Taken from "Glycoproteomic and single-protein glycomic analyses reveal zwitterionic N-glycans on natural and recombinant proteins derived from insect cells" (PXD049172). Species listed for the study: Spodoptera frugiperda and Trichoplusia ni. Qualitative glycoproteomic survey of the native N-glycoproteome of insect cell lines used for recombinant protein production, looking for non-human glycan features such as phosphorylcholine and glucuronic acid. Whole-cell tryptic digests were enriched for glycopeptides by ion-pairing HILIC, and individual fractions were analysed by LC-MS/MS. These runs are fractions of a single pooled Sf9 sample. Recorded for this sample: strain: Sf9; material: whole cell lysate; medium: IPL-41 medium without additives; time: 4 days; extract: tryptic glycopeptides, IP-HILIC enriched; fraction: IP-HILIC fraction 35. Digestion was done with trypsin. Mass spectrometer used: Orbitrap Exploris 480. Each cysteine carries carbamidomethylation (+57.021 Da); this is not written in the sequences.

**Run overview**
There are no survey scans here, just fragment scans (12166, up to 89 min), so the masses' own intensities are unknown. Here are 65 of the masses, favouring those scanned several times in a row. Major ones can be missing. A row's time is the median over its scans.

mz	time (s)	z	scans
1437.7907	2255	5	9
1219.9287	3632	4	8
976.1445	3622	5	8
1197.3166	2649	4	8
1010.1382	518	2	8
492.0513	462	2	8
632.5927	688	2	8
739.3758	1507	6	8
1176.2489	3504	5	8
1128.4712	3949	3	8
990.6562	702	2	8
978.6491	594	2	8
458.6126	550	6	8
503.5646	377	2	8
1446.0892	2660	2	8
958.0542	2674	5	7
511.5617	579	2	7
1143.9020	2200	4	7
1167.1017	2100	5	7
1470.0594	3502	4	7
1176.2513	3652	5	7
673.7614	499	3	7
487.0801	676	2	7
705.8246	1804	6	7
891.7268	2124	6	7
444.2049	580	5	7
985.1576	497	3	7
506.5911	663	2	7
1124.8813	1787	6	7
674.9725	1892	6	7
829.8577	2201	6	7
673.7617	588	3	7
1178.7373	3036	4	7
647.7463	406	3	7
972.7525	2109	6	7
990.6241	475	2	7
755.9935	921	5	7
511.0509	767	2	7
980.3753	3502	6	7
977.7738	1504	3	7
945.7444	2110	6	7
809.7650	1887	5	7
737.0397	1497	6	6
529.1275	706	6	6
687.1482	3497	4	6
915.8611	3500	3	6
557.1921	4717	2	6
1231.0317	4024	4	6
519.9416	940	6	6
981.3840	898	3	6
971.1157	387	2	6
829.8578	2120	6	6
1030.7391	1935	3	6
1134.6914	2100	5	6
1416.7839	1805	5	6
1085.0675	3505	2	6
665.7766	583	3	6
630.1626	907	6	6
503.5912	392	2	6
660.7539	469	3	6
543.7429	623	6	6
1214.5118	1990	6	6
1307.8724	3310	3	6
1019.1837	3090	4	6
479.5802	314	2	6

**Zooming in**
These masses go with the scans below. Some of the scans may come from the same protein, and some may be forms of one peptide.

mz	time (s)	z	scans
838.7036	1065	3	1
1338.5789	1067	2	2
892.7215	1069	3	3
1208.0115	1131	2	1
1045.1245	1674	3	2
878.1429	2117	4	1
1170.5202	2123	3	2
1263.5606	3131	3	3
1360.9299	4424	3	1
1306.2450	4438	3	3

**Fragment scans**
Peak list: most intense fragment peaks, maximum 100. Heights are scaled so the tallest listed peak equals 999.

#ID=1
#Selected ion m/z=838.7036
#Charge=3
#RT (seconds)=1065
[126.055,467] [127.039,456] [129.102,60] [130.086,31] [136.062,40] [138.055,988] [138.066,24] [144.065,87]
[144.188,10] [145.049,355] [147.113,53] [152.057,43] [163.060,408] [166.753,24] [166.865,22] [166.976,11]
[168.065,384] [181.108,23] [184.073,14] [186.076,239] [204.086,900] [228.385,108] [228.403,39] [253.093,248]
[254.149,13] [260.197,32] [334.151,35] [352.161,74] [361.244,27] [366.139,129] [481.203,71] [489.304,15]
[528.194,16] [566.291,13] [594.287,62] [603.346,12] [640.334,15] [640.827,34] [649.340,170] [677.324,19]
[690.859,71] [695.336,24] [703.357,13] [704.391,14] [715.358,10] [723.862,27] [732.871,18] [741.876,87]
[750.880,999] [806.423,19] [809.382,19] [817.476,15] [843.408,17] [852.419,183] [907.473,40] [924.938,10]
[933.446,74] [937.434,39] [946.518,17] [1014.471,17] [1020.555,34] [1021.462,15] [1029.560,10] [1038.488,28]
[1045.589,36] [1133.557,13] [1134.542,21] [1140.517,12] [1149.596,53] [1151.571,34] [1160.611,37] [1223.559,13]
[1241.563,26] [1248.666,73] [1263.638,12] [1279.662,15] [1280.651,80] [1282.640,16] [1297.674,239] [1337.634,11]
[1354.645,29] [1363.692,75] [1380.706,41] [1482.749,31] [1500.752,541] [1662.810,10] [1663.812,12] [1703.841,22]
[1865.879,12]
What each peak is: 129.102 [y1-H2O]; 130.086 [y1-NH3]; 138.055 [ox HexNAc fragment]; 144.065 [ox HexNAc fragment]; 147.113 [y1]; 168.065 [ox HexNAc-2H2O]; 186.076 [ox HexNAc-H2O]; 204.086 [ox HexNAc]; 253.093 [b2]; 260.197 [y2]; 334.151 [b3-H2O]; 352.161 [b3]; 361.244 [y3]; 366.139 [ox HexHexNAc]; 481.203 [b4]; 489.304 [y4]; 528.194 [ox Hex2HexNAc]; 566.291 [a5]; 594.287 [b5]; 603.346 [y5]; 649.340 [Y0^2]; 677.324 [b6-H2O]; 695.336 [b6]; 704.391 [y6]; 750.880 [Y1^2]; 809.382 [b7]; 817.476 [y7]; 852.419 [Y2^2]; 933.446 [Y3^2]; 937.434 [b8]; 946.518 [y8]; 1014.471 [Y4^2]; 1021.462 [b9-NH3]; 1038.488 [b9]; 1045.589 [y9]; 1133.557 [b10-H2O]; 1134.542 [b10-NH3]; 1151.571 [b10]; 1160.611 [y10]; 1297.674 [Y0]; 1500.752 [Y1]; 1703.841 [Y2]; 1865.879 [Y3]
Call: HDVELTN[Glycan:HexNAc2Hex5]QTLK
Est. probability: 0.90

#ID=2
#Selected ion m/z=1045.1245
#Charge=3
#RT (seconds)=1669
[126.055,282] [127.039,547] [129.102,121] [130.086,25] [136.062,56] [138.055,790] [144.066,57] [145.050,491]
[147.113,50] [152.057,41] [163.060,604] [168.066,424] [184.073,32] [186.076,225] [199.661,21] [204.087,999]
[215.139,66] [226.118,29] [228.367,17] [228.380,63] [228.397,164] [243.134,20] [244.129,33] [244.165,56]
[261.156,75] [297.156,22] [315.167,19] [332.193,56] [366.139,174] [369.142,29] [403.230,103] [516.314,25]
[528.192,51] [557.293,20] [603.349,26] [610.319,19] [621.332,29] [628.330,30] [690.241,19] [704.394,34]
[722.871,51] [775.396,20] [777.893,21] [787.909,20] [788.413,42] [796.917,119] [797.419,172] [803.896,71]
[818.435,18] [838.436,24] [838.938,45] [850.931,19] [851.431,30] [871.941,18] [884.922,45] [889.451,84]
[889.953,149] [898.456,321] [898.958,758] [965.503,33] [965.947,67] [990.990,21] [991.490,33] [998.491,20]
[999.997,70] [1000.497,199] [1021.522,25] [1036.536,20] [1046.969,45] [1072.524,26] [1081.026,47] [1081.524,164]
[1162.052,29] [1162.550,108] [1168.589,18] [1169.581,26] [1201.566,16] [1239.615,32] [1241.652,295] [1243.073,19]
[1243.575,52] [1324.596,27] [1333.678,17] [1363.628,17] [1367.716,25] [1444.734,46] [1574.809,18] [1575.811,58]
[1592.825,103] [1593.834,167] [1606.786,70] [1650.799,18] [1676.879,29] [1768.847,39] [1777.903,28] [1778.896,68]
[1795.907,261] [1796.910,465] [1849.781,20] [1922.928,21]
What each peak is: 129.102 [y1-H2O]; 130.086 [y1-NH3]; 138.055 [ox HexNAc fragment]; 144.066 [ox HexNAc fragment]; 147.113 [y1]; 168.066 [ox HexNAc-2H2O]; 186.076 [ox HexNAc-H2O]; 204.087 [ox HexNAc]; 215.139 [a2]; 243.134 [b2]; 244.129 [y2-NH3]; 261.156 [y2]; 315.167 [y3-NH3]; 332.193 [y3]; 366.139 [ox HexHexNAc]; 403.230 [y4]; 516.314 [y5]; 528.192 [ox Hex2HexNAc]; 557.293 [b5]; 603.349 [y6]; 610.319 [b6-H2O]; 628.330 [b6]; 704.394 [y7]; 775.396 [b7]; 796.917 [Y0^2]; 797.419 [Y0^2 isotope]; 818.435 [y8]; 898.456 [Y1^2]; 965.503 [y9]; 999.997 [Y2^2]; 1036.536 [y10]; 1081.026 [Y3^2]; 1162.052 [Y4^2]; 1243.073 [Y5^2]; 1243.575 [Y5^2 isotope]; 1333.678 [y13-NH3]; 1592.825 [Y0]; 1593.834 [Y0 isotope]; 1795.907 [Y1]; 1796.910 [Y1 isotope]
Call: EIADKAFN[Glycan:HexNAc2Hex7]TSIAANK
Est. probability: 0.90

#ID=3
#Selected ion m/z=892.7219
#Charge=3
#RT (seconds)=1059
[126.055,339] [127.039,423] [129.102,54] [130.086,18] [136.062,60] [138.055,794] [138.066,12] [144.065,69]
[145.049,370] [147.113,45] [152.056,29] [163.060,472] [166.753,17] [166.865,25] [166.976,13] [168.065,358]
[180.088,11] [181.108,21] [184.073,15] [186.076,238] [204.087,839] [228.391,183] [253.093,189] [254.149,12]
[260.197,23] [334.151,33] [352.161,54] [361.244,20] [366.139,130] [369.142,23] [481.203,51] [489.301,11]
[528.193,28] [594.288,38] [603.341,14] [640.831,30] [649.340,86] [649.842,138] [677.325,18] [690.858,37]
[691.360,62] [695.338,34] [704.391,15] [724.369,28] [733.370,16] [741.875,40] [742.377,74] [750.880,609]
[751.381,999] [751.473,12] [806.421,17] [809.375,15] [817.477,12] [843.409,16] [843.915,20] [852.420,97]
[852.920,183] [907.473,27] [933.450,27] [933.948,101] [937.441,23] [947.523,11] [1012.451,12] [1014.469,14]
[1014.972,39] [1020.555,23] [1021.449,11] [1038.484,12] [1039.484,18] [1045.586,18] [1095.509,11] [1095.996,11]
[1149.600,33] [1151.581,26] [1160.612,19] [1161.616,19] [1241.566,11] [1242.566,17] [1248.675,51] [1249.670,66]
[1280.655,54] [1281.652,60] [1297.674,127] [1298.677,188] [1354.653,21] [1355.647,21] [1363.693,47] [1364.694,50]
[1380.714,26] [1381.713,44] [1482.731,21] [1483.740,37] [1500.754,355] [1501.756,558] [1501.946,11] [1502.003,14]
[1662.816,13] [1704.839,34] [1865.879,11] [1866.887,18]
What each peak is: 129.102 [y1-H2O]; 130.086 [y1-NH3]; 138.055 [ox HexNAc fragment]; 144.065 [ox HexNAc fragment]; 147.113 [y1]; 168.065 [ox HexNAc-2H2O]; 186.076 [ox HexNAc-H2O]; 204.087 [ox HexNAc]; 253.093 [b2]; 260.197 [y2]; 334.151 [b3-H2O]; 352.161 [b3]; 361.244 [y3]; 366.139 [ox HexHexNAc]; 481.203 [b4]; 489.301 [y4]; 528.193 [ox Hex2HexNAc]; 594.288 [b5]; 603.341 [y5]; 649.340 [Y0^2]; 677.325 [b6-H2O]; 695.338 [b6]; 704.391 [y6]; 750.880 [Y1^2]; 751.381 [Y1^2 isotope]; 809.375 [b7]; 817.477 [y7]; 852.420 [Y2^2]; 852.920 [Y2^2 isotope]; 933.450 [Y3^2]; 937.441 [b8]; 1014.469 [Y4^2]; 1021.449 [b9-NH3]; 1038.484 [b9]; 1045.586 [y9]; 1095.509 [Y5^2]; 1160.612 [y10]; 1161.616 [y10 isotope]; 1297.674 [Y0]; 1298.677 [Y0 isotope]; 1500.754 [Y1]; 1501.756 [Y1 isotope]; 1865.879 [Y3]; 1866.887 [Y3 isotope]
Call: HDVELTN[Glycan:HexNAc2Hex6]QTLK
Est. probability: 0.90

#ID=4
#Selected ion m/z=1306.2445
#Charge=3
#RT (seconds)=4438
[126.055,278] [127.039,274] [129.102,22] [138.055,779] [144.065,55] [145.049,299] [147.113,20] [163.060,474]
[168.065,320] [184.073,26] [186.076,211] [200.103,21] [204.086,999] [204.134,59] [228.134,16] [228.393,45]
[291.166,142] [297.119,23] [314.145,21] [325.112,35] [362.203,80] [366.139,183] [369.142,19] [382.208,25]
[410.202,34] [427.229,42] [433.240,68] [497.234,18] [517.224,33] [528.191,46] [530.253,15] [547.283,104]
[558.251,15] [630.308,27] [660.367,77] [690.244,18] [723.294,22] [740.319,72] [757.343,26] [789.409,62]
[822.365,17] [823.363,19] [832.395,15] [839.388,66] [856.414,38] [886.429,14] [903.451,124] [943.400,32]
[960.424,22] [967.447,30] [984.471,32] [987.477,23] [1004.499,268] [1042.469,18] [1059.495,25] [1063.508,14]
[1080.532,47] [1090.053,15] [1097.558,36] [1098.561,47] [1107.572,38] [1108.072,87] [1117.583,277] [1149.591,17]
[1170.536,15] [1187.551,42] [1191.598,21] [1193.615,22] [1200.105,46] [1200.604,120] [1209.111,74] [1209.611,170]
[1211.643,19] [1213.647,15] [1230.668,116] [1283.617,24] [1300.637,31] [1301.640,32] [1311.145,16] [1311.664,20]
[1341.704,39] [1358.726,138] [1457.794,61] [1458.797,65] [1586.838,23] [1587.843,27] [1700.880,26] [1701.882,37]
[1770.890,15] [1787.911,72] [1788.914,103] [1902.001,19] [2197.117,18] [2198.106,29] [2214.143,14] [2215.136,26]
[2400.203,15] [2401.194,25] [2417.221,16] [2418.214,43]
What each peak is: 129.102 [y1-H2O]; 138.055 [ox HexNAc fragment]; 144.065 [ox HexNAc fragment]; 147.113 [y1]; 168.065 [ox HexNAc-2H2O]; 186.076 [ox HexNAc-H2O]; 200.103 [b2]; 204.086 [ox HexNAc]; 204.134 [y2]; 228.134 [int. NI]; 291.166 [y3]; 297.119 [b3-NH3]; 314.145 [b3]; 362.203 [y4]; 366.139 [ox HexHexNAc]; 410.202 [b4-NH3]; 427.229 [b4]; 433.240 [y5]; 497.234 [b5-NH3]; 528.191 [ox Hex2HexNAc]; 530.253 [y6-NH3]; 547.283 [y6]; 660.367 [y7]; 740.319 [b7-NH3]; 757.343 [b7]; 789.409 [y8]; 839.388 [b8-NH3]; 856.414 [b8]; 886.429 [y9-NH3]; 903.451 [y9]; 967.447 [b9-NH3]; 984.471 [b9]; 987.477 [y10-NH3]; 1004.499 [y10]; 1080.532 [b10-NH3]; 1097.558 [b10]; 1098.561 [b10 isotope]; 1107.572 [Y0^2]; 1108.072 [Y0^2 isotope]; 1117.583 [y11]; 1193.615 [b11-NH3]; 1209.111 [Y1^2]; 1209.611 [Y1^2 isotope]; 1213.647 [y12-NH3]; 1230.668 [y12]; 1341.704 [y13-NH3]; 1358.726 [y13]; 1457.794 [y14]; 1458.797 [y14 isotope]; 1586.838 [y15]; 1587.843 [y15 isotope]; 1700.880 [y16]; 1701.882 [y16 isotope]; 1770.890 [y17-NH3]; 1787.911 [y17]; 1788.914 [y17 isotope]; 2214.143 [Y0]; 2215.136 [Y0 isotope]; 2417.221 [Y1]; 2418.214 [Y1 isotope]
Call: QAN[Glycan:HexNAc2Hex8]ISNEVQILTNELNAASGK
Est. probability: 0.90

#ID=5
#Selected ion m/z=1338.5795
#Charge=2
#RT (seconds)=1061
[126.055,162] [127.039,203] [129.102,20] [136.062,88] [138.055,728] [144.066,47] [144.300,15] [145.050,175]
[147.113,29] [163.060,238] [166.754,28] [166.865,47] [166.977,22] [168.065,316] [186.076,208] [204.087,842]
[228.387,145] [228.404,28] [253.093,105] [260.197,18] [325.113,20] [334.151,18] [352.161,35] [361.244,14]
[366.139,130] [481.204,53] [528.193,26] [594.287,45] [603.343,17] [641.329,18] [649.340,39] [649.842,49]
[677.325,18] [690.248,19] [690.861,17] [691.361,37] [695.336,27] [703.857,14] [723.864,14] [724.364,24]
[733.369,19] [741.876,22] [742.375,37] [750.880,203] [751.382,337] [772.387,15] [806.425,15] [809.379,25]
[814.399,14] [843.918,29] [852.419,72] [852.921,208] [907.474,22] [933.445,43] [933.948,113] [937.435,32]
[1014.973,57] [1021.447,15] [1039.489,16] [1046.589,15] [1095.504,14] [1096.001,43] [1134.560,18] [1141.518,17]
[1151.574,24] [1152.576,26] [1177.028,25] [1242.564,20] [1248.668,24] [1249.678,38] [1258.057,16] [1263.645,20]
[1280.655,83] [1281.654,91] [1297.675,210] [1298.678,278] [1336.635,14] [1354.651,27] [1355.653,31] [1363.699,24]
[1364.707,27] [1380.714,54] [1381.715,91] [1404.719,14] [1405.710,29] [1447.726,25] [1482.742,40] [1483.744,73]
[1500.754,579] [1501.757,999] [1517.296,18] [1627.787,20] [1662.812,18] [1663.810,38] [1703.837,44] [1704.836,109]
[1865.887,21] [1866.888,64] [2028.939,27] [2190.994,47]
What each peak is: 129.102 [y1-H2O]; 138.055 [ox HexNAc fragment]; 144.066 [ox HexNAc fragment]; 147.113 [y1]; 168.065 [ox HexNAc-2H2O]; 186.076 [ox HexNAc-H2O]; 204.087 [ox HexNAc]; 253.093 [b2]; 260.197 [y2]; 334.151 [b3-H2O]; 352.161 [b3]; 361.244 [y3]; 366.139 [ox HexHexNAc]; 481.204 [b4]; 528.193 [ox Hex2HexNAc]; 594.287 [b5]; 603.343 [y5]; 649.340 [Y0^2]; 649.842 [Y0^2 isotope]; 677.325 [b6-H2O]; 695.336 [b6]; 750.880 [Y1^2]; 751.382 [Y1^2 isotope]; 809.379 [b7]; 852.419 [Y2^2]; 933.445 [Y3^2]; 937.435 [b8]; 1095.504 [Y5^2]; 1151.574 [b10]; 1152.576 [b10 isotope]; 1297.675 [Y0]; 1298.678 [Y0 isotope]; 1500.754 [Y1]; 1501.757 [Y1 isotope]; 1703.837 [Y2]; 1865.887 [Y3]
Call: HDVELTN[Glycan:HexNAc2Hex6]QTLK
Est. probability: 0.90

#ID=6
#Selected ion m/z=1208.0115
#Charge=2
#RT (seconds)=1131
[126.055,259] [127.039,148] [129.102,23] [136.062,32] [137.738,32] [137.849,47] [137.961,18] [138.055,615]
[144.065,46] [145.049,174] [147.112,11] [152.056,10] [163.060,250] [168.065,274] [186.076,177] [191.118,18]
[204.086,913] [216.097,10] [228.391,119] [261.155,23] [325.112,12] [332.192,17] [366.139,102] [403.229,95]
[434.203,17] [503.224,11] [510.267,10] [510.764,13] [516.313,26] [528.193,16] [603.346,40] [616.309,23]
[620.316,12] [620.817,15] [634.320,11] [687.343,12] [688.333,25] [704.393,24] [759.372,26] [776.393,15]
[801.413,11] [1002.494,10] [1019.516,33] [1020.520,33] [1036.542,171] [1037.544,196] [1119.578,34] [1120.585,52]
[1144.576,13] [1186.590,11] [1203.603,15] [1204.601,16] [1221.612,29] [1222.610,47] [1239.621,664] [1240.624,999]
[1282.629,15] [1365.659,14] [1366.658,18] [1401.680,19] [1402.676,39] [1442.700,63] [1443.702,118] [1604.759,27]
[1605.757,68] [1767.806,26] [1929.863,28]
What each peak is: 129.102 [y1-H2O]; 138.055 [ox HexNAc fragment]; 144.065 [ox HexNAc fragment]; 147.112 [y1]; 168.065 [ox HexNAc-2H2O]; 186.076 [ox HexNAc-H2O]; 191.118 [a2]; 204.086 [ox HexNAc]; 216.097 [int. NT]; 261.155 [y2]; 332.192 [y3]; 366.139 [ox HexHexNAc]; 403.229 [y4]; 434.203 [b4]; 503.224 [b5-H2O]; 516.313 [y5]; 528.193 [ox Hex2HexNAc]; 603.346 [y6]; 616.309 [b6-H2O]; 620.316 [Y1^2]; 620.817 [Y1^2 isotope]; 634.320 [b6]; 687.343 [b7-H2O]; 688.333 [b7-NH3]; 704.393 [y7]; 759.372 [b8-NH3]; 776.393 [b8]; 801.413 [y8-NH3]; 1036.542 [Y0]; 1037.544 [Y0 isotope]; 1239.621 [Y1]; 1240.624 [Y1 isotope]; 1442.700 [Y2]; 1604.759 [Y3]
Call: AFN[Glycan:HexNAc2Hex6]TSIAANK
Est. probability: 0.90

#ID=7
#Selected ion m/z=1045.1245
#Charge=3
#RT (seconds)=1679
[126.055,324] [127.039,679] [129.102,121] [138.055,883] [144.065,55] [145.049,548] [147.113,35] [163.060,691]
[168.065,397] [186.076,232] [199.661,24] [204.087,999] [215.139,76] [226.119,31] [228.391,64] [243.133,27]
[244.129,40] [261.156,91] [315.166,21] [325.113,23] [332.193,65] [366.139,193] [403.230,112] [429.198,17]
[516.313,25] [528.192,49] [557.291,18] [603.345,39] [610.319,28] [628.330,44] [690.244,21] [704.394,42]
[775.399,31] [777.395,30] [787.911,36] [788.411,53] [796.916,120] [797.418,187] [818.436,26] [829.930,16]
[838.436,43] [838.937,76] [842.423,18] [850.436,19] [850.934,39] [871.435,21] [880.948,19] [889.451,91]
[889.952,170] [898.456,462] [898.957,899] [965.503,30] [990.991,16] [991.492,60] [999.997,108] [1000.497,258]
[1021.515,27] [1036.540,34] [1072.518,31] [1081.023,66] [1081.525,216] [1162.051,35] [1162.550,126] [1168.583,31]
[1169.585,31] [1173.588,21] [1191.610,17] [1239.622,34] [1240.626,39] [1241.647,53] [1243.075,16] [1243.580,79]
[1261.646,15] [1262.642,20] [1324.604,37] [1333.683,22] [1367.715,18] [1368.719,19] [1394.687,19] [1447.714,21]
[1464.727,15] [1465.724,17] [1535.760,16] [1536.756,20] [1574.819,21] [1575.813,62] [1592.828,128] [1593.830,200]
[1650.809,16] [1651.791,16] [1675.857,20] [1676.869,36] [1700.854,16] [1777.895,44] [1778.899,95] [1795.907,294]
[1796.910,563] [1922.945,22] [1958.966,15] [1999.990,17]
What each peak is: 129.102 [y1-H2O]; 138.055 [ox HexNAc fragment]; 144.065 [ox HexNAc fragment]; 147.113 [y1]; 168.065 [ox HexNAc-2H2O]; 186.076 [ox HexNAc-H2O]; 204.087 [ox HexNAc]; 215.139 [a2]; 243.133 [b2]; 244.129 [y2-NH3]; 261.156 [y2]; 315.166 [y3-NH3]; 332.193 [y3]; 366.139 [ox HexHexNAc]; 403.230 [y4]; 429.198 [b4]; 516.313 [y5]; 528.192 [ox Hex2HexNAc]; 557.291 [b5]; 603.345 [y6]; 610.319 [b6-H2O]; 628.330 [b6]; 704.394 [y7]; 775.399 [b7]; 796.916 [Y0^2]; 797.418 [Y0^2 isotope]; 818.436 [y8]; 871.435 [b8-H2O]; 898.456 [Y1^2]; 898.957 [Y1^2 isotope]; 965.503 [y9]; 999.997 [Y2^2]; 1036.540 [y10]; 1081.023 [Y3^2]; 1162.051 [Y4^2]; 1173.588 [b11-NH3]; 1243.075 [Y5^2]; 1261.646 [b12]; 1262.642 [y12-NH3]; 1333.683 [y13-NH3]; 1592.828 [Y0]; 1593.830 [Y0 isotope]; 1795.907 [Y1]; 1796.910 [Y1 isotope]
Call: EIADKAFN[Glycan:HexNAc2Hex7]TSIAANK
Est. probability: 0.90

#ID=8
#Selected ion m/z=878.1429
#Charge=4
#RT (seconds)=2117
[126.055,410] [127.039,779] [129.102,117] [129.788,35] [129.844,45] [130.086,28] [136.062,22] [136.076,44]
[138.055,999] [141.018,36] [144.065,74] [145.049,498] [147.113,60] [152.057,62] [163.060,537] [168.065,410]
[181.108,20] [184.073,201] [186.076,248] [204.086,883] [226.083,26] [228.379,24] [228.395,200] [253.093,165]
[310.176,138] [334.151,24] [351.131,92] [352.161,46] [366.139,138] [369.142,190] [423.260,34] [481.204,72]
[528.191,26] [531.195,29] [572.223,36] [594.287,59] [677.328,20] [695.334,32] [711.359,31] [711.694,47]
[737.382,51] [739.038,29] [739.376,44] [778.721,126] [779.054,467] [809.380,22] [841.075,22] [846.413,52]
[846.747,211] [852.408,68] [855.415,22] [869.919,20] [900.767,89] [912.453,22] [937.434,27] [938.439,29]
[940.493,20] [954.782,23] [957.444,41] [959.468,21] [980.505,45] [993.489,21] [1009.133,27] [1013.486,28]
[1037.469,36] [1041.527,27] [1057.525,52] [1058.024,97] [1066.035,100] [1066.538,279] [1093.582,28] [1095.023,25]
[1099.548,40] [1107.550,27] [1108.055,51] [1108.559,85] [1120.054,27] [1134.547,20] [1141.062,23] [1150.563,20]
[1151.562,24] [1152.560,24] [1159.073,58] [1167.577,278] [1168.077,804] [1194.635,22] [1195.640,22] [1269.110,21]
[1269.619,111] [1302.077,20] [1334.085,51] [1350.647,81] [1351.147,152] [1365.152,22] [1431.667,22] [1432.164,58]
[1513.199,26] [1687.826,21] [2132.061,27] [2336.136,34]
What each peak is: 129.102 [y1-H2O]; 130.086 [y1-NH3]; 136.076 [Y immonium]; 138.055 [ox HexNAc fragment]; 144.065 [ox HexNAc fragment]; 147.113 [y1]; 168.065 [ox HexNAc-2H2O]; 186.076 [ox HexNAc-H2O]; 204.086 [ox HexNAc]; 253.093 [b2]; 310.176 [y2]; 334.151 [b3-H2O]; 352.161 [b3]; 366.139 [ox HexHexNAc]; 423.260 [y3]; 481.204 [b4]; 528.191 [ox Hex2HexNAc]; 594.287 [b5]; 677.328 [b6-H2O]; 695.334 [b6]; 737.382 [y6]; 778.721 [Y1^3]; 809.380 [b7]; 852.408 [y7]; 937.434 [b8]; 938.439 [b8 isotope]; 980.505 [y8]; 1066.035 [Y0^2]; 1093.582 [y9]; 1134.547 [b10-NH3]; 1151.562 [b10]; 1152.560 [b10 isotope]; 1167.577 [Y1^2]; 1194.635 [y10]; 1195.640 [y10 isotope]; 1269.110 [Y2^2]
Call: HDVELTN[Glycan:HexNAc2Hex6]QTLKDANEIYK
Est. probability: 0.90

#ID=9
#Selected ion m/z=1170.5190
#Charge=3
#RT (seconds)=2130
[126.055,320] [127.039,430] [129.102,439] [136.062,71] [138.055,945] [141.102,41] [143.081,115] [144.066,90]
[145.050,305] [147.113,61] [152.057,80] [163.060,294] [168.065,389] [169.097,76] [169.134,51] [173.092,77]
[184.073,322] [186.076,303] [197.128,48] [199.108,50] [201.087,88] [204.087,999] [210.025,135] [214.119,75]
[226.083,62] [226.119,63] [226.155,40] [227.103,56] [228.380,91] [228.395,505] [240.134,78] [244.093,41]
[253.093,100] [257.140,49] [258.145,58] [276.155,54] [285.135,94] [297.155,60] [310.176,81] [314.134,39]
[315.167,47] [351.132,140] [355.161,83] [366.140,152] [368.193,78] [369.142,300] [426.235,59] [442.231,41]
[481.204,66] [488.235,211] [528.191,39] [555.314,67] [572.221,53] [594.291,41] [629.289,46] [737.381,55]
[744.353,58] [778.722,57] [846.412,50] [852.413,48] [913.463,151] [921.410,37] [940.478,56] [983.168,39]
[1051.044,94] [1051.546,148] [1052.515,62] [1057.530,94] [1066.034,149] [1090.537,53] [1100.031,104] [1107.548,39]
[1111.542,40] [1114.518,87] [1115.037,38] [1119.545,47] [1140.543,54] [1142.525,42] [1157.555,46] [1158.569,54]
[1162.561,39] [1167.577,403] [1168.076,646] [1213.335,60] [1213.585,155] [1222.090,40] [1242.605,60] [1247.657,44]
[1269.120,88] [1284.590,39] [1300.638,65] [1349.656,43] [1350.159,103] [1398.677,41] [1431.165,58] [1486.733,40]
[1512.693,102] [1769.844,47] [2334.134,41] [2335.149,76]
What each peak is: 129.102 [y1-H2O]; 138.055 [ox HexNAc fragment]; 144.066 [ox HexNAc fragment]; 147.113 [y1]; 168.065 [ox HexNAc-2H2O]; 186.076 [ox HexNAc-H2O]; 204.087 [ox HexNAc]; 253.093 [b2]; 310.176 [y2]; 315.167 [int. KDA]; 366.140 [ox HexHexNAc]; 481.204 [b4]; 528.191 [ox Hex2HexNAc]; 594.291 [b5]; 737.381 [y6]; 778.722 [Y1^3]; 852.413 [y7]; 1066.034 [Y0^2]; 1167.577 [Y1^2]; 1168.076 [Y1^2 isotope]; 1269.120 [Y2^2]; 1431.165 [Y4^2]; 2334.134 [Y1]; 2335.149 [Y1 isotope]
Call: HDVELTN[Glycan:HexNAc2Hex6]QTLKDANEIYK
Est. probability: 0.90

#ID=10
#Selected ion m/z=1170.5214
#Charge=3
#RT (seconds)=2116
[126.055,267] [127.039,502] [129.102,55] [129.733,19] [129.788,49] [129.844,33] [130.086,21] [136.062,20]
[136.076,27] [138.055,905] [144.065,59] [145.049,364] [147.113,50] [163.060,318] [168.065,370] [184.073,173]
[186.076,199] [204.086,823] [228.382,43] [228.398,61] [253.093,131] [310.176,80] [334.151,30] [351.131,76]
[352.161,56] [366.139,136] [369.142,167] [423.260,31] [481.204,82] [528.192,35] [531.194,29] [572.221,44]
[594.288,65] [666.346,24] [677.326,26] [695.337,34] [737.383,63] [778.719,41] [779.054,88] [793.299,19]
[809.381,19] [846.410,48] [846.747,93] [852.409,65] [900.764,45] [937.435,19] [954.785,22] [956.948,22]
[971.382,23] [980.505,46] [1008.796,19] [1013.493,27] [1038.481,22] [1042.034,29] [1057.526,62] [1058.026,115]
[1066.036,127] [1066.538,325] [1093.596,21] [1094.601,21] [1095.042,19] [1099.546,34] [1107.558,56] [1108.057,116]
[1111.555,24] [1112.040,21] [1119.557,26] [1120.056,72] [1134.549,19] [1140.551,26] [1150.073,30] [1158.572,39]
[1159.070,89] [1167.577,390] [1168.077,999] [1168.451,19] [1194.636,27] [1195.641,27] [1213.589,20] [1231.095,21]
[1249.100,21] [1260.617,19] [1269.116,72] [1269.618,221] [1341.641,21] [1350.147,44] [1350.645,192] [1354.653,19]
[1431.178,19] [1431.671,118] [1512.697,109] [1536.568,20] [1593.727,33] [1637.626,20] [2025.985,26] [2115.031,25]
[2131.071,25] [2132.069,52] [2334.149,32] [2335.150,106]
What each peak is: 129.102 [y1-H2O]; 130.086 [y1-NH3]; 136.076 [Y immonium]; 138.055 [ox HexNAc fragment]; 144.065 [ox HexNAc fragment]; 147.113 [y1]; 168.065 [ox HexNAc-2H2O]; 186.076 [ox HexNAc-H2O]; 204.086 [ox HexNAc]; 253.093 [b2]; 310.176 [y2]; 334.151 [b3-H2O]; 352.161 [b3]; 366.139 [ox HexHexNAc]; 423.260 [y3]; 481.204 [b4]; 528.192 [ox Hex2HexNAc]; 594.288 [b5]; 666.346 [y5]; 677.326 [b6-H2O]; 695.337 [b6]; 737.383 [y6]; 778.719 [Y1^3]; 779.054 [Y1^3 isotope]; 809.381 [b7]; 852.409 [y7]; 937.435 [b8]; 980.505 [y8]; 1038.481 [b9]; 1066.036 [Y0^2]; 1093.596 [y9]; 1094.601 [y9 isotope]; 1134.549 [b10-NH3]; 1167.577 [Y1^2]; 1168.077 [Y1^2 isotope]; 1194.636 [y10]; 1195.641 [y10 isotope]; 1269.116 [Y2^2]; 1350.147 [Y3^2]; 1431.178 [Y4^2]; 2131.071 [Y0]; 2132.069 [Y0 isotope]; 2334.149 [Y1]
Call: HDVELTN[Glycan:HexNAc2Hex6]QTLKDANEIYK
Est. probability: 0.90

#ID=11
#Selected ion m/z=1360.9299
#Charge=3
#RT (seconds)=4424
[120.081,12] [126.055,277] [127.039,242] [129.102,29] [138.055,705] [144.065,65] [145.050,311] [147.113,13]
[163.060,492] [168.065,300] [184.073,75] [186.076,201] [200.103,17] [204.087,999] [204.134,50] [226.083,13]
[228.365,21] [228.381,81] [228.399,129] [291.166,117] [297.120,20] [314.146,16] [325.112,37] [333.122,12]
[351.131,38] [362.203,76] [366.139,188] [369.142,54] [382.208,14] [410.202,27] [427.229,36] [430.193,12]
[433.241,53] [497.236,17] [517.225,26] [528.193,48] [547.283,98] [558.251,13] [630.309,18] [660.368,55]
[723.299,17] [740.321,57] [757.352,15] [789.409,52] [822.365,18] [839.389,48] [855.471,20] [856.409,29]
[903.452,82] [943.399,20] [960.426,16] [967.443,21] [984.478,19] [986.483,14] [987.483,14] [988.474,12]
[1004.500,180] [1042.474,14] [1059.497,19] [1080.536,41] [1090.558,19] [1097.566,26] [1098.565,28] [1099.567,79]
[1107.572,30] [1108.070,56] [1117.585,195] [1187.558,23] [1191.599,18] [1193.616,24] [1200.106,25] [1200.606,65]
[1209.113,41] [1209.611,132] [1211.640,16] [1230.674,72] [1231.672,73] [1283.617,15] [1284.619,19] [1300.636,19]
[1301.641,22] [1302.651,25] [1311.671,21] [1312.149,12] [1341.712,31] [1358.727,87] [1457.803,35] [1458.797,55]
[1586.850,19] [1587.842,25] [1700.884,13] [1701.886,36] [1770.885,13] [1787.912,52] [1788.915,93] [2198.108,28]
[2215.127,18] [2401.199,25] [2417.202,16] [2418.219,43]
What each peak is: 129.102 [y1-H2O]; 138.055 [ox HexNAc fragment]; 144.065 [ox HexNAc fragment]; 147.113 [y1]; 168.065 [ox HexNAc-2H2O]; 186.076 [ox HexNAc-H2O]; 200.103 [b2]; 204.087 [ox HexNAc]; 204.134 [y2]; 291.166 [y3]; 297.120 [b3-NH3]; 314.146 [b3]; 362.203 [y4]; 366.139 [ox HexHexNAc]; 410.202 [b4-NH3]; 427.229 [b4]; 430.193 [int. SNEV]; 433.241 [y5]; 497.236 [b5-NH3]; 528.193 [ox Hex2HexNAc]; 547.283 [y6]; 660.368 [y7]; 740.321 [b7-NH3]; 757.352 [b7]; 789.409 [y8]; 839.389 [b8-NH3]; 856.409 [b8]; 903.452 [y9]; 967.443 [b9-NH3]; 984.478 [b9]; 986.483 [y10-H2O]; 987.483 [y10-NH3]; 1004.500 [y10]; 1080.536 [b10-NH3]; 1097.566 [b10]; 1098.565 [b10 isotope]; 1099.567 [y11-H2O]; 1107.572 [Y0^2]; 1108.070 [Y0^2 isotope]; 1117.585 [y11]; 1193.616 [b11-NH3]; 1209.113 [Y1^2]; 1209.611 [Y1^2 isotope]; 1230.674 [y12]; 1231.672 [y12 isotope]; 1341.712 [y13-NH3]; 1358.727 [y13]; 1457.803 [y14]; 1458.797 [y14 isotope]; 1586.850 [y15]; 1587.842 [y15 isotope]; 1700.884 [y16]; 1701.886 [y16 isotope]; 1770.885 [y17-NH3]; 1787.912 [y17]; 1788.915 [y17 isotope]; 2417.202 [Y1]; 2418.219 [Y1 isotope]
Call: QAN[Glycan:HexNAc2Hex9]ISNEVQILTNELNAASGK as its M+2 isotope
Est. probability: 0.90

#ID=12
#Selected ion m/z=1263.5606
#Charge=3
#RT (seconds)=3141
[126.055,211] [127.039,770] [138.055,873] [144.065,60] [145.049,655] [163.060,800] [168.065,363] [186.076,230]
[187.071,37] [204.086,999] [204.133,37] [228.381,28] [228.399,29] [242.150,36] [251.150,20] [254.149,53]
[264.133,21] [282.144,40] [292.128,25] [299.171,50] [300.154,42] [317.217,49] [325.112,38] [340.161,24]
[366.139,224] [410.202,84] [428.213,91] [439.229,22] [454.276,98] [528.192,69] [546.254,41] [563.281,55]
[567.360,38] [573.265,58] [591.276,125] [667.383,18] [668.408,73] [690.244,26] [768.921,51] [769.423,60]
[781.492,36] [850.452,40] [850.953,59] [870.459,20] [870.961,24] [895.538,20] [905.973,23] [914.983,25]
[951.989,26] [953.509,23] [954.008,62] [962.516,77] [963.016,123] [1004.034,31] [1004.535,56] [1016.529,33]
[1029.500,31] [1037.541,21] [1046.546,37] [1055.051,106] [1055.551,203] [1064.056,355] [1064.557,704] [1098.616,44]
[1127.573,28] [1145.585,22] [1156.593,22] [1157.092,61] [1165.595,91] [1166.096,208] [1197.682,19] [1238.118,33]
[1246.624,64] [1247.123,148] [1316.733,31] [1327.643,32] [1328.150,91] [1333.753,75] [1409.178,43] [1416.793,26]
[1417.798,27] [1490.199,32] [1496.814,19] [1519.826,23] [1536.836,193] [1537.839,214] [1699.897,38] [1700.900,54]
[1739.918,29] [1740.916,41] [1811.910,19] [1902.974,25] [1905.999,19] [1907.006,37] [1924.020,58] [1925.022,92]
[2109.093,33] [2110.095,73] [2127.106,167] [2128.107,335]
What each peak is: 138.055 [ox HexNAc fragment]; 144.065 [ox HexNAc fragment]; 168.065 [ox HexNAc-2H2O]; 186.076 [ox HexNAc-H2O]; 187.071 [b2]; 204.086 [ox HexNAc]; 204.133 [y2]; 242.150 [int. IQ]; 251.150 [int. LH]; 264.133 [int. QY-CO]; 282.144 [b3-H2O]; 292.128 [int. QY]; 299.171 [int. GIQ]; 300.154 [b3]; 317.217 [y3]; 340.161 [int. PNQ]; 366.139 [ox HexHexNAc]; 410.202 [b4-H2O]; 428.213 [b4]; 439.229 [int. PNQV]; 454.276 [y4]; 528.192 [ox Hex2HexNAc]; 563.281 [a5]; 567.360 [y5]; 573.265 [b5-H2O]; 591.276 [b5]; 667.383 [y12^2]; 668.408 [y6]; 781.492 [y7]; 895.538 [y8]; 962.516 [Y0^2]; 963.016 [Y0^2 isotope]; 1029.500 [b9]; 1064.056 [Y1^2]; 1064.557 [Y1^2 isotope]; 1165.595 [Y2^2]; 1166.096 [Y2^2 isotope]; 1246.624 [Y3^2]; 1247.123 [Y3^2 isotope]; 1316.733 [y12-NH3]; 1327.643 [Y4^2]; 1328.150 [Y4^2 isotope]; 1333.753 [y12]; 1496.814 [y13]; 1924.020 [Y0]; 1925.022 [Y0 isotope]; 2127.106 [Y1]; 2128.107 [Y1 isotope]
Call: EGIQYPNQVN[Glycan:HexNAc2Hex9]LTLHLGK
Est. probability: 0.90

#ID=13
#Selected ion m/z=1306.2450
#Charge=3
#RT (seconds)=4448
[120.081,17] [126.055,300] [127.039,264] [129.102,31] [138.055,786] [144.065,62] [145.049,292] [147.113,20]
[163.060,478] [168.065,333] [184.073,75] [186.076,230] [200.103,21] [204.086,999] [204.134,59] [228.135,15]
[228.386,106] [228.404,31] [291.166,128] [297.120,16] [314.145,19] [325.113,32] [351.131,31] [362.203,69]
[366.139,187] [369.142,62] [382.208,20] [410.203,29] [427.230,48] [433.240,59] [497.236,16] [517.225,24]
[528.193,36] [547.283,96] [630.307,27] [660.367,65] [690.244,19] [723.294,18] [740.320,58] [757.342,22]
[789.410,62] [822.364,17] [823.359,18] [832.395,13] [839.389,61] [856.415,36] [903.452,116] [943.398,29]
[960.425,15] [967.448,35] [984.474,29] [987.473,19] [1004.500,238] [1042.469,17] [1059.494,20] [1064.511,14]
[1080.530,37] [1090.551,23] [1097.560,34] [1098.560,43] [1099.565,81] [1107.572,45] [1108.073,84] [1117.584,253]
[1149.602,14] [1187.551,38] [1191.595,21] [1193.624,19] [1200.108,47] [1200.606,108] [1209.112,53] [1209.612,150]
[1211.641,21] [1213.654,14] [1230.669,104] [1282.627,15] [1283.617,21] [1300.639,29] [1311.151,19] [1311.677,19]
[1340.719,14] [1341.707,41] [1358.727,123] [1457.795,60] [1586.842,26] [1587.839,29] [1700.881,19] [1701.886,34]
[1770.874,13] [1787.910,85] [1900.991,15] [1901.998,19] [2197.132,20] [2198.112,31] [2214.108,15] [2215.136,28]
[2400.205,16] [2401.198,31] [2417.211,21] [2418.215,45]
What each peak is: 129.102 [y1-H2O]; 138.055 [ox HexNAc fragment]; 144.065 [ox HexNAc fragment]; 147.113 [y1]; 168.065 [ox HexNAc-2H2O]; 186.076 [ox HexNAc-H2O]; 200.103 [b2]; 204.086 [ox HexNAc]; 204.134 [y2]; 228.135 [int. NI]; 291.166 [y3]; 297.120 [b3-NH3]; 314.145 [b3]; 362.203 [y4]; 366.139 [ox HexHexNAc]; 410.203 [b4-NH3]; 427.230 [b4]; 433.240 [y5]; 497.236 [b5-NH3]; 528.193 [ox Hex2HexNAc]; 547.283 [y6]; 660.367 [y7]; 740.320 [b7-NH3]; 757.342 [b7]; 789.410 [y8]; 839.389 [b8-NH3]; 856.415 [b8]; 903.452 [y9]; 967.448 [b9-NH3]; 984.474 [b9]; 987.473 [y10-NH3]; 1004.500 [y10]; 1080.530 [b10-NH3]; 1097.560 [b10]; 1098.560 [b10 isotope]; 1099.565 [y11-H2O]; 1107.572 [Y0^2]; 1108.073 [Y0^2 isotope]; 1117.584 [y11]; 1193.624 [b11-NH3]; 1209.112 [Y1^2]; 1209.612 [Y1^2 isotope]; 1230.669 [y12]; 1340.719 [y13-H2O]; 1341.707 [y13-NH3]; 1358.727 [y13]; 1457.795 [y14]; 1586.842 [y15]; 1587.839 [y15 isotope]; 1700.881 [y16]; 1701.886 [y16 isotope]; 1770.874 [y17-NH3]; 1787.910 [y17]; 1900.991 [y18]; 1901.998 [y18 isotope]; 2417.211 [Y1]; 2418.215 [Y1 isotope]
Call: QAN[Glycan:HexNAc2Hex8]ISNEVQILTNELNAASGK
Est. probability: 0.90

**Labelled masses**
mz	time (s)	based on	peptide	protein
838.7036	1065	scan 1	HDVELTN[Glycan:HexNAc2Hex5]QTLK	Laminin subunit gamma-1 (A0A9R0CTG2)
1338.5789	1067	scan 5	HDVELTN[Glycan:HexNAc2Hex6]QTLK	Laminin subunit gamma-1 (A0A9R0CTG2)
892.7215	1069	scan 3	HDVELTN[Glycan:HexNAc2Hex6]QTLK	Laminin subunit gamma-1 (A0A9R0CTG2)
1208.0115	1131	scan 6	AFN[Glycan:HexNAc2Hex6]TSIAANK	Laminin subunit gamma-1 (A0A9R0CTG2)
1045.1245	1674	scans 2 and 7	EIADKAFN[Glycan:HexNAc2Hex7]TSIAANK	Laminin subunit gamma-1 (A0A9R0CTG2)
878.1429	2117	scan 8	HDVELTN[Glycan:HexNAc2Hex6]QTLKDANEIYK	Laminin subunit gamma-1 (A0A9R0CTG2)
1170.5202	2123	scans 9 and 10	HDVELTN[Glycan:HexNAc2Hex6]QTLKDANEIYK	Laminin subunit gamma-1 (A0A9R0CTG2)
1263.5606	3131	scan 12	EGIQYPNQVN[Glycan:HexNAc2Hex9]LTLHLGK	Laminin subunit gamma-1 (A0A9R0CTG2)
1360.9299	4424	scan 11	QAN[Glycan:HexNAc2Hex9]ISNEVQILTNELNAASGK as its M+2 isotope	Laminin subunit gamma-1 (A0A9R0CTG2)
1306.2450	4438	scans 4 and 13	QAN[Glycan:HexNAc2Hex8]ISNEVQILTNELNAASGK	Laminin subunit gamma-1 (A0A9R0CTG2)

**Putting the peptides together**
- Scans 1, 2, 3, 4, 5, 6, 7, 8, 9, 10, 11, 12 and 13: 6 peptides of Laminin subunit gamma-1 (LOC118261874, A0A9R0CTG2). These scans cover residues 120-136, 1214-1228, 1237-1257 and 1368-1385 of its 1637 residues.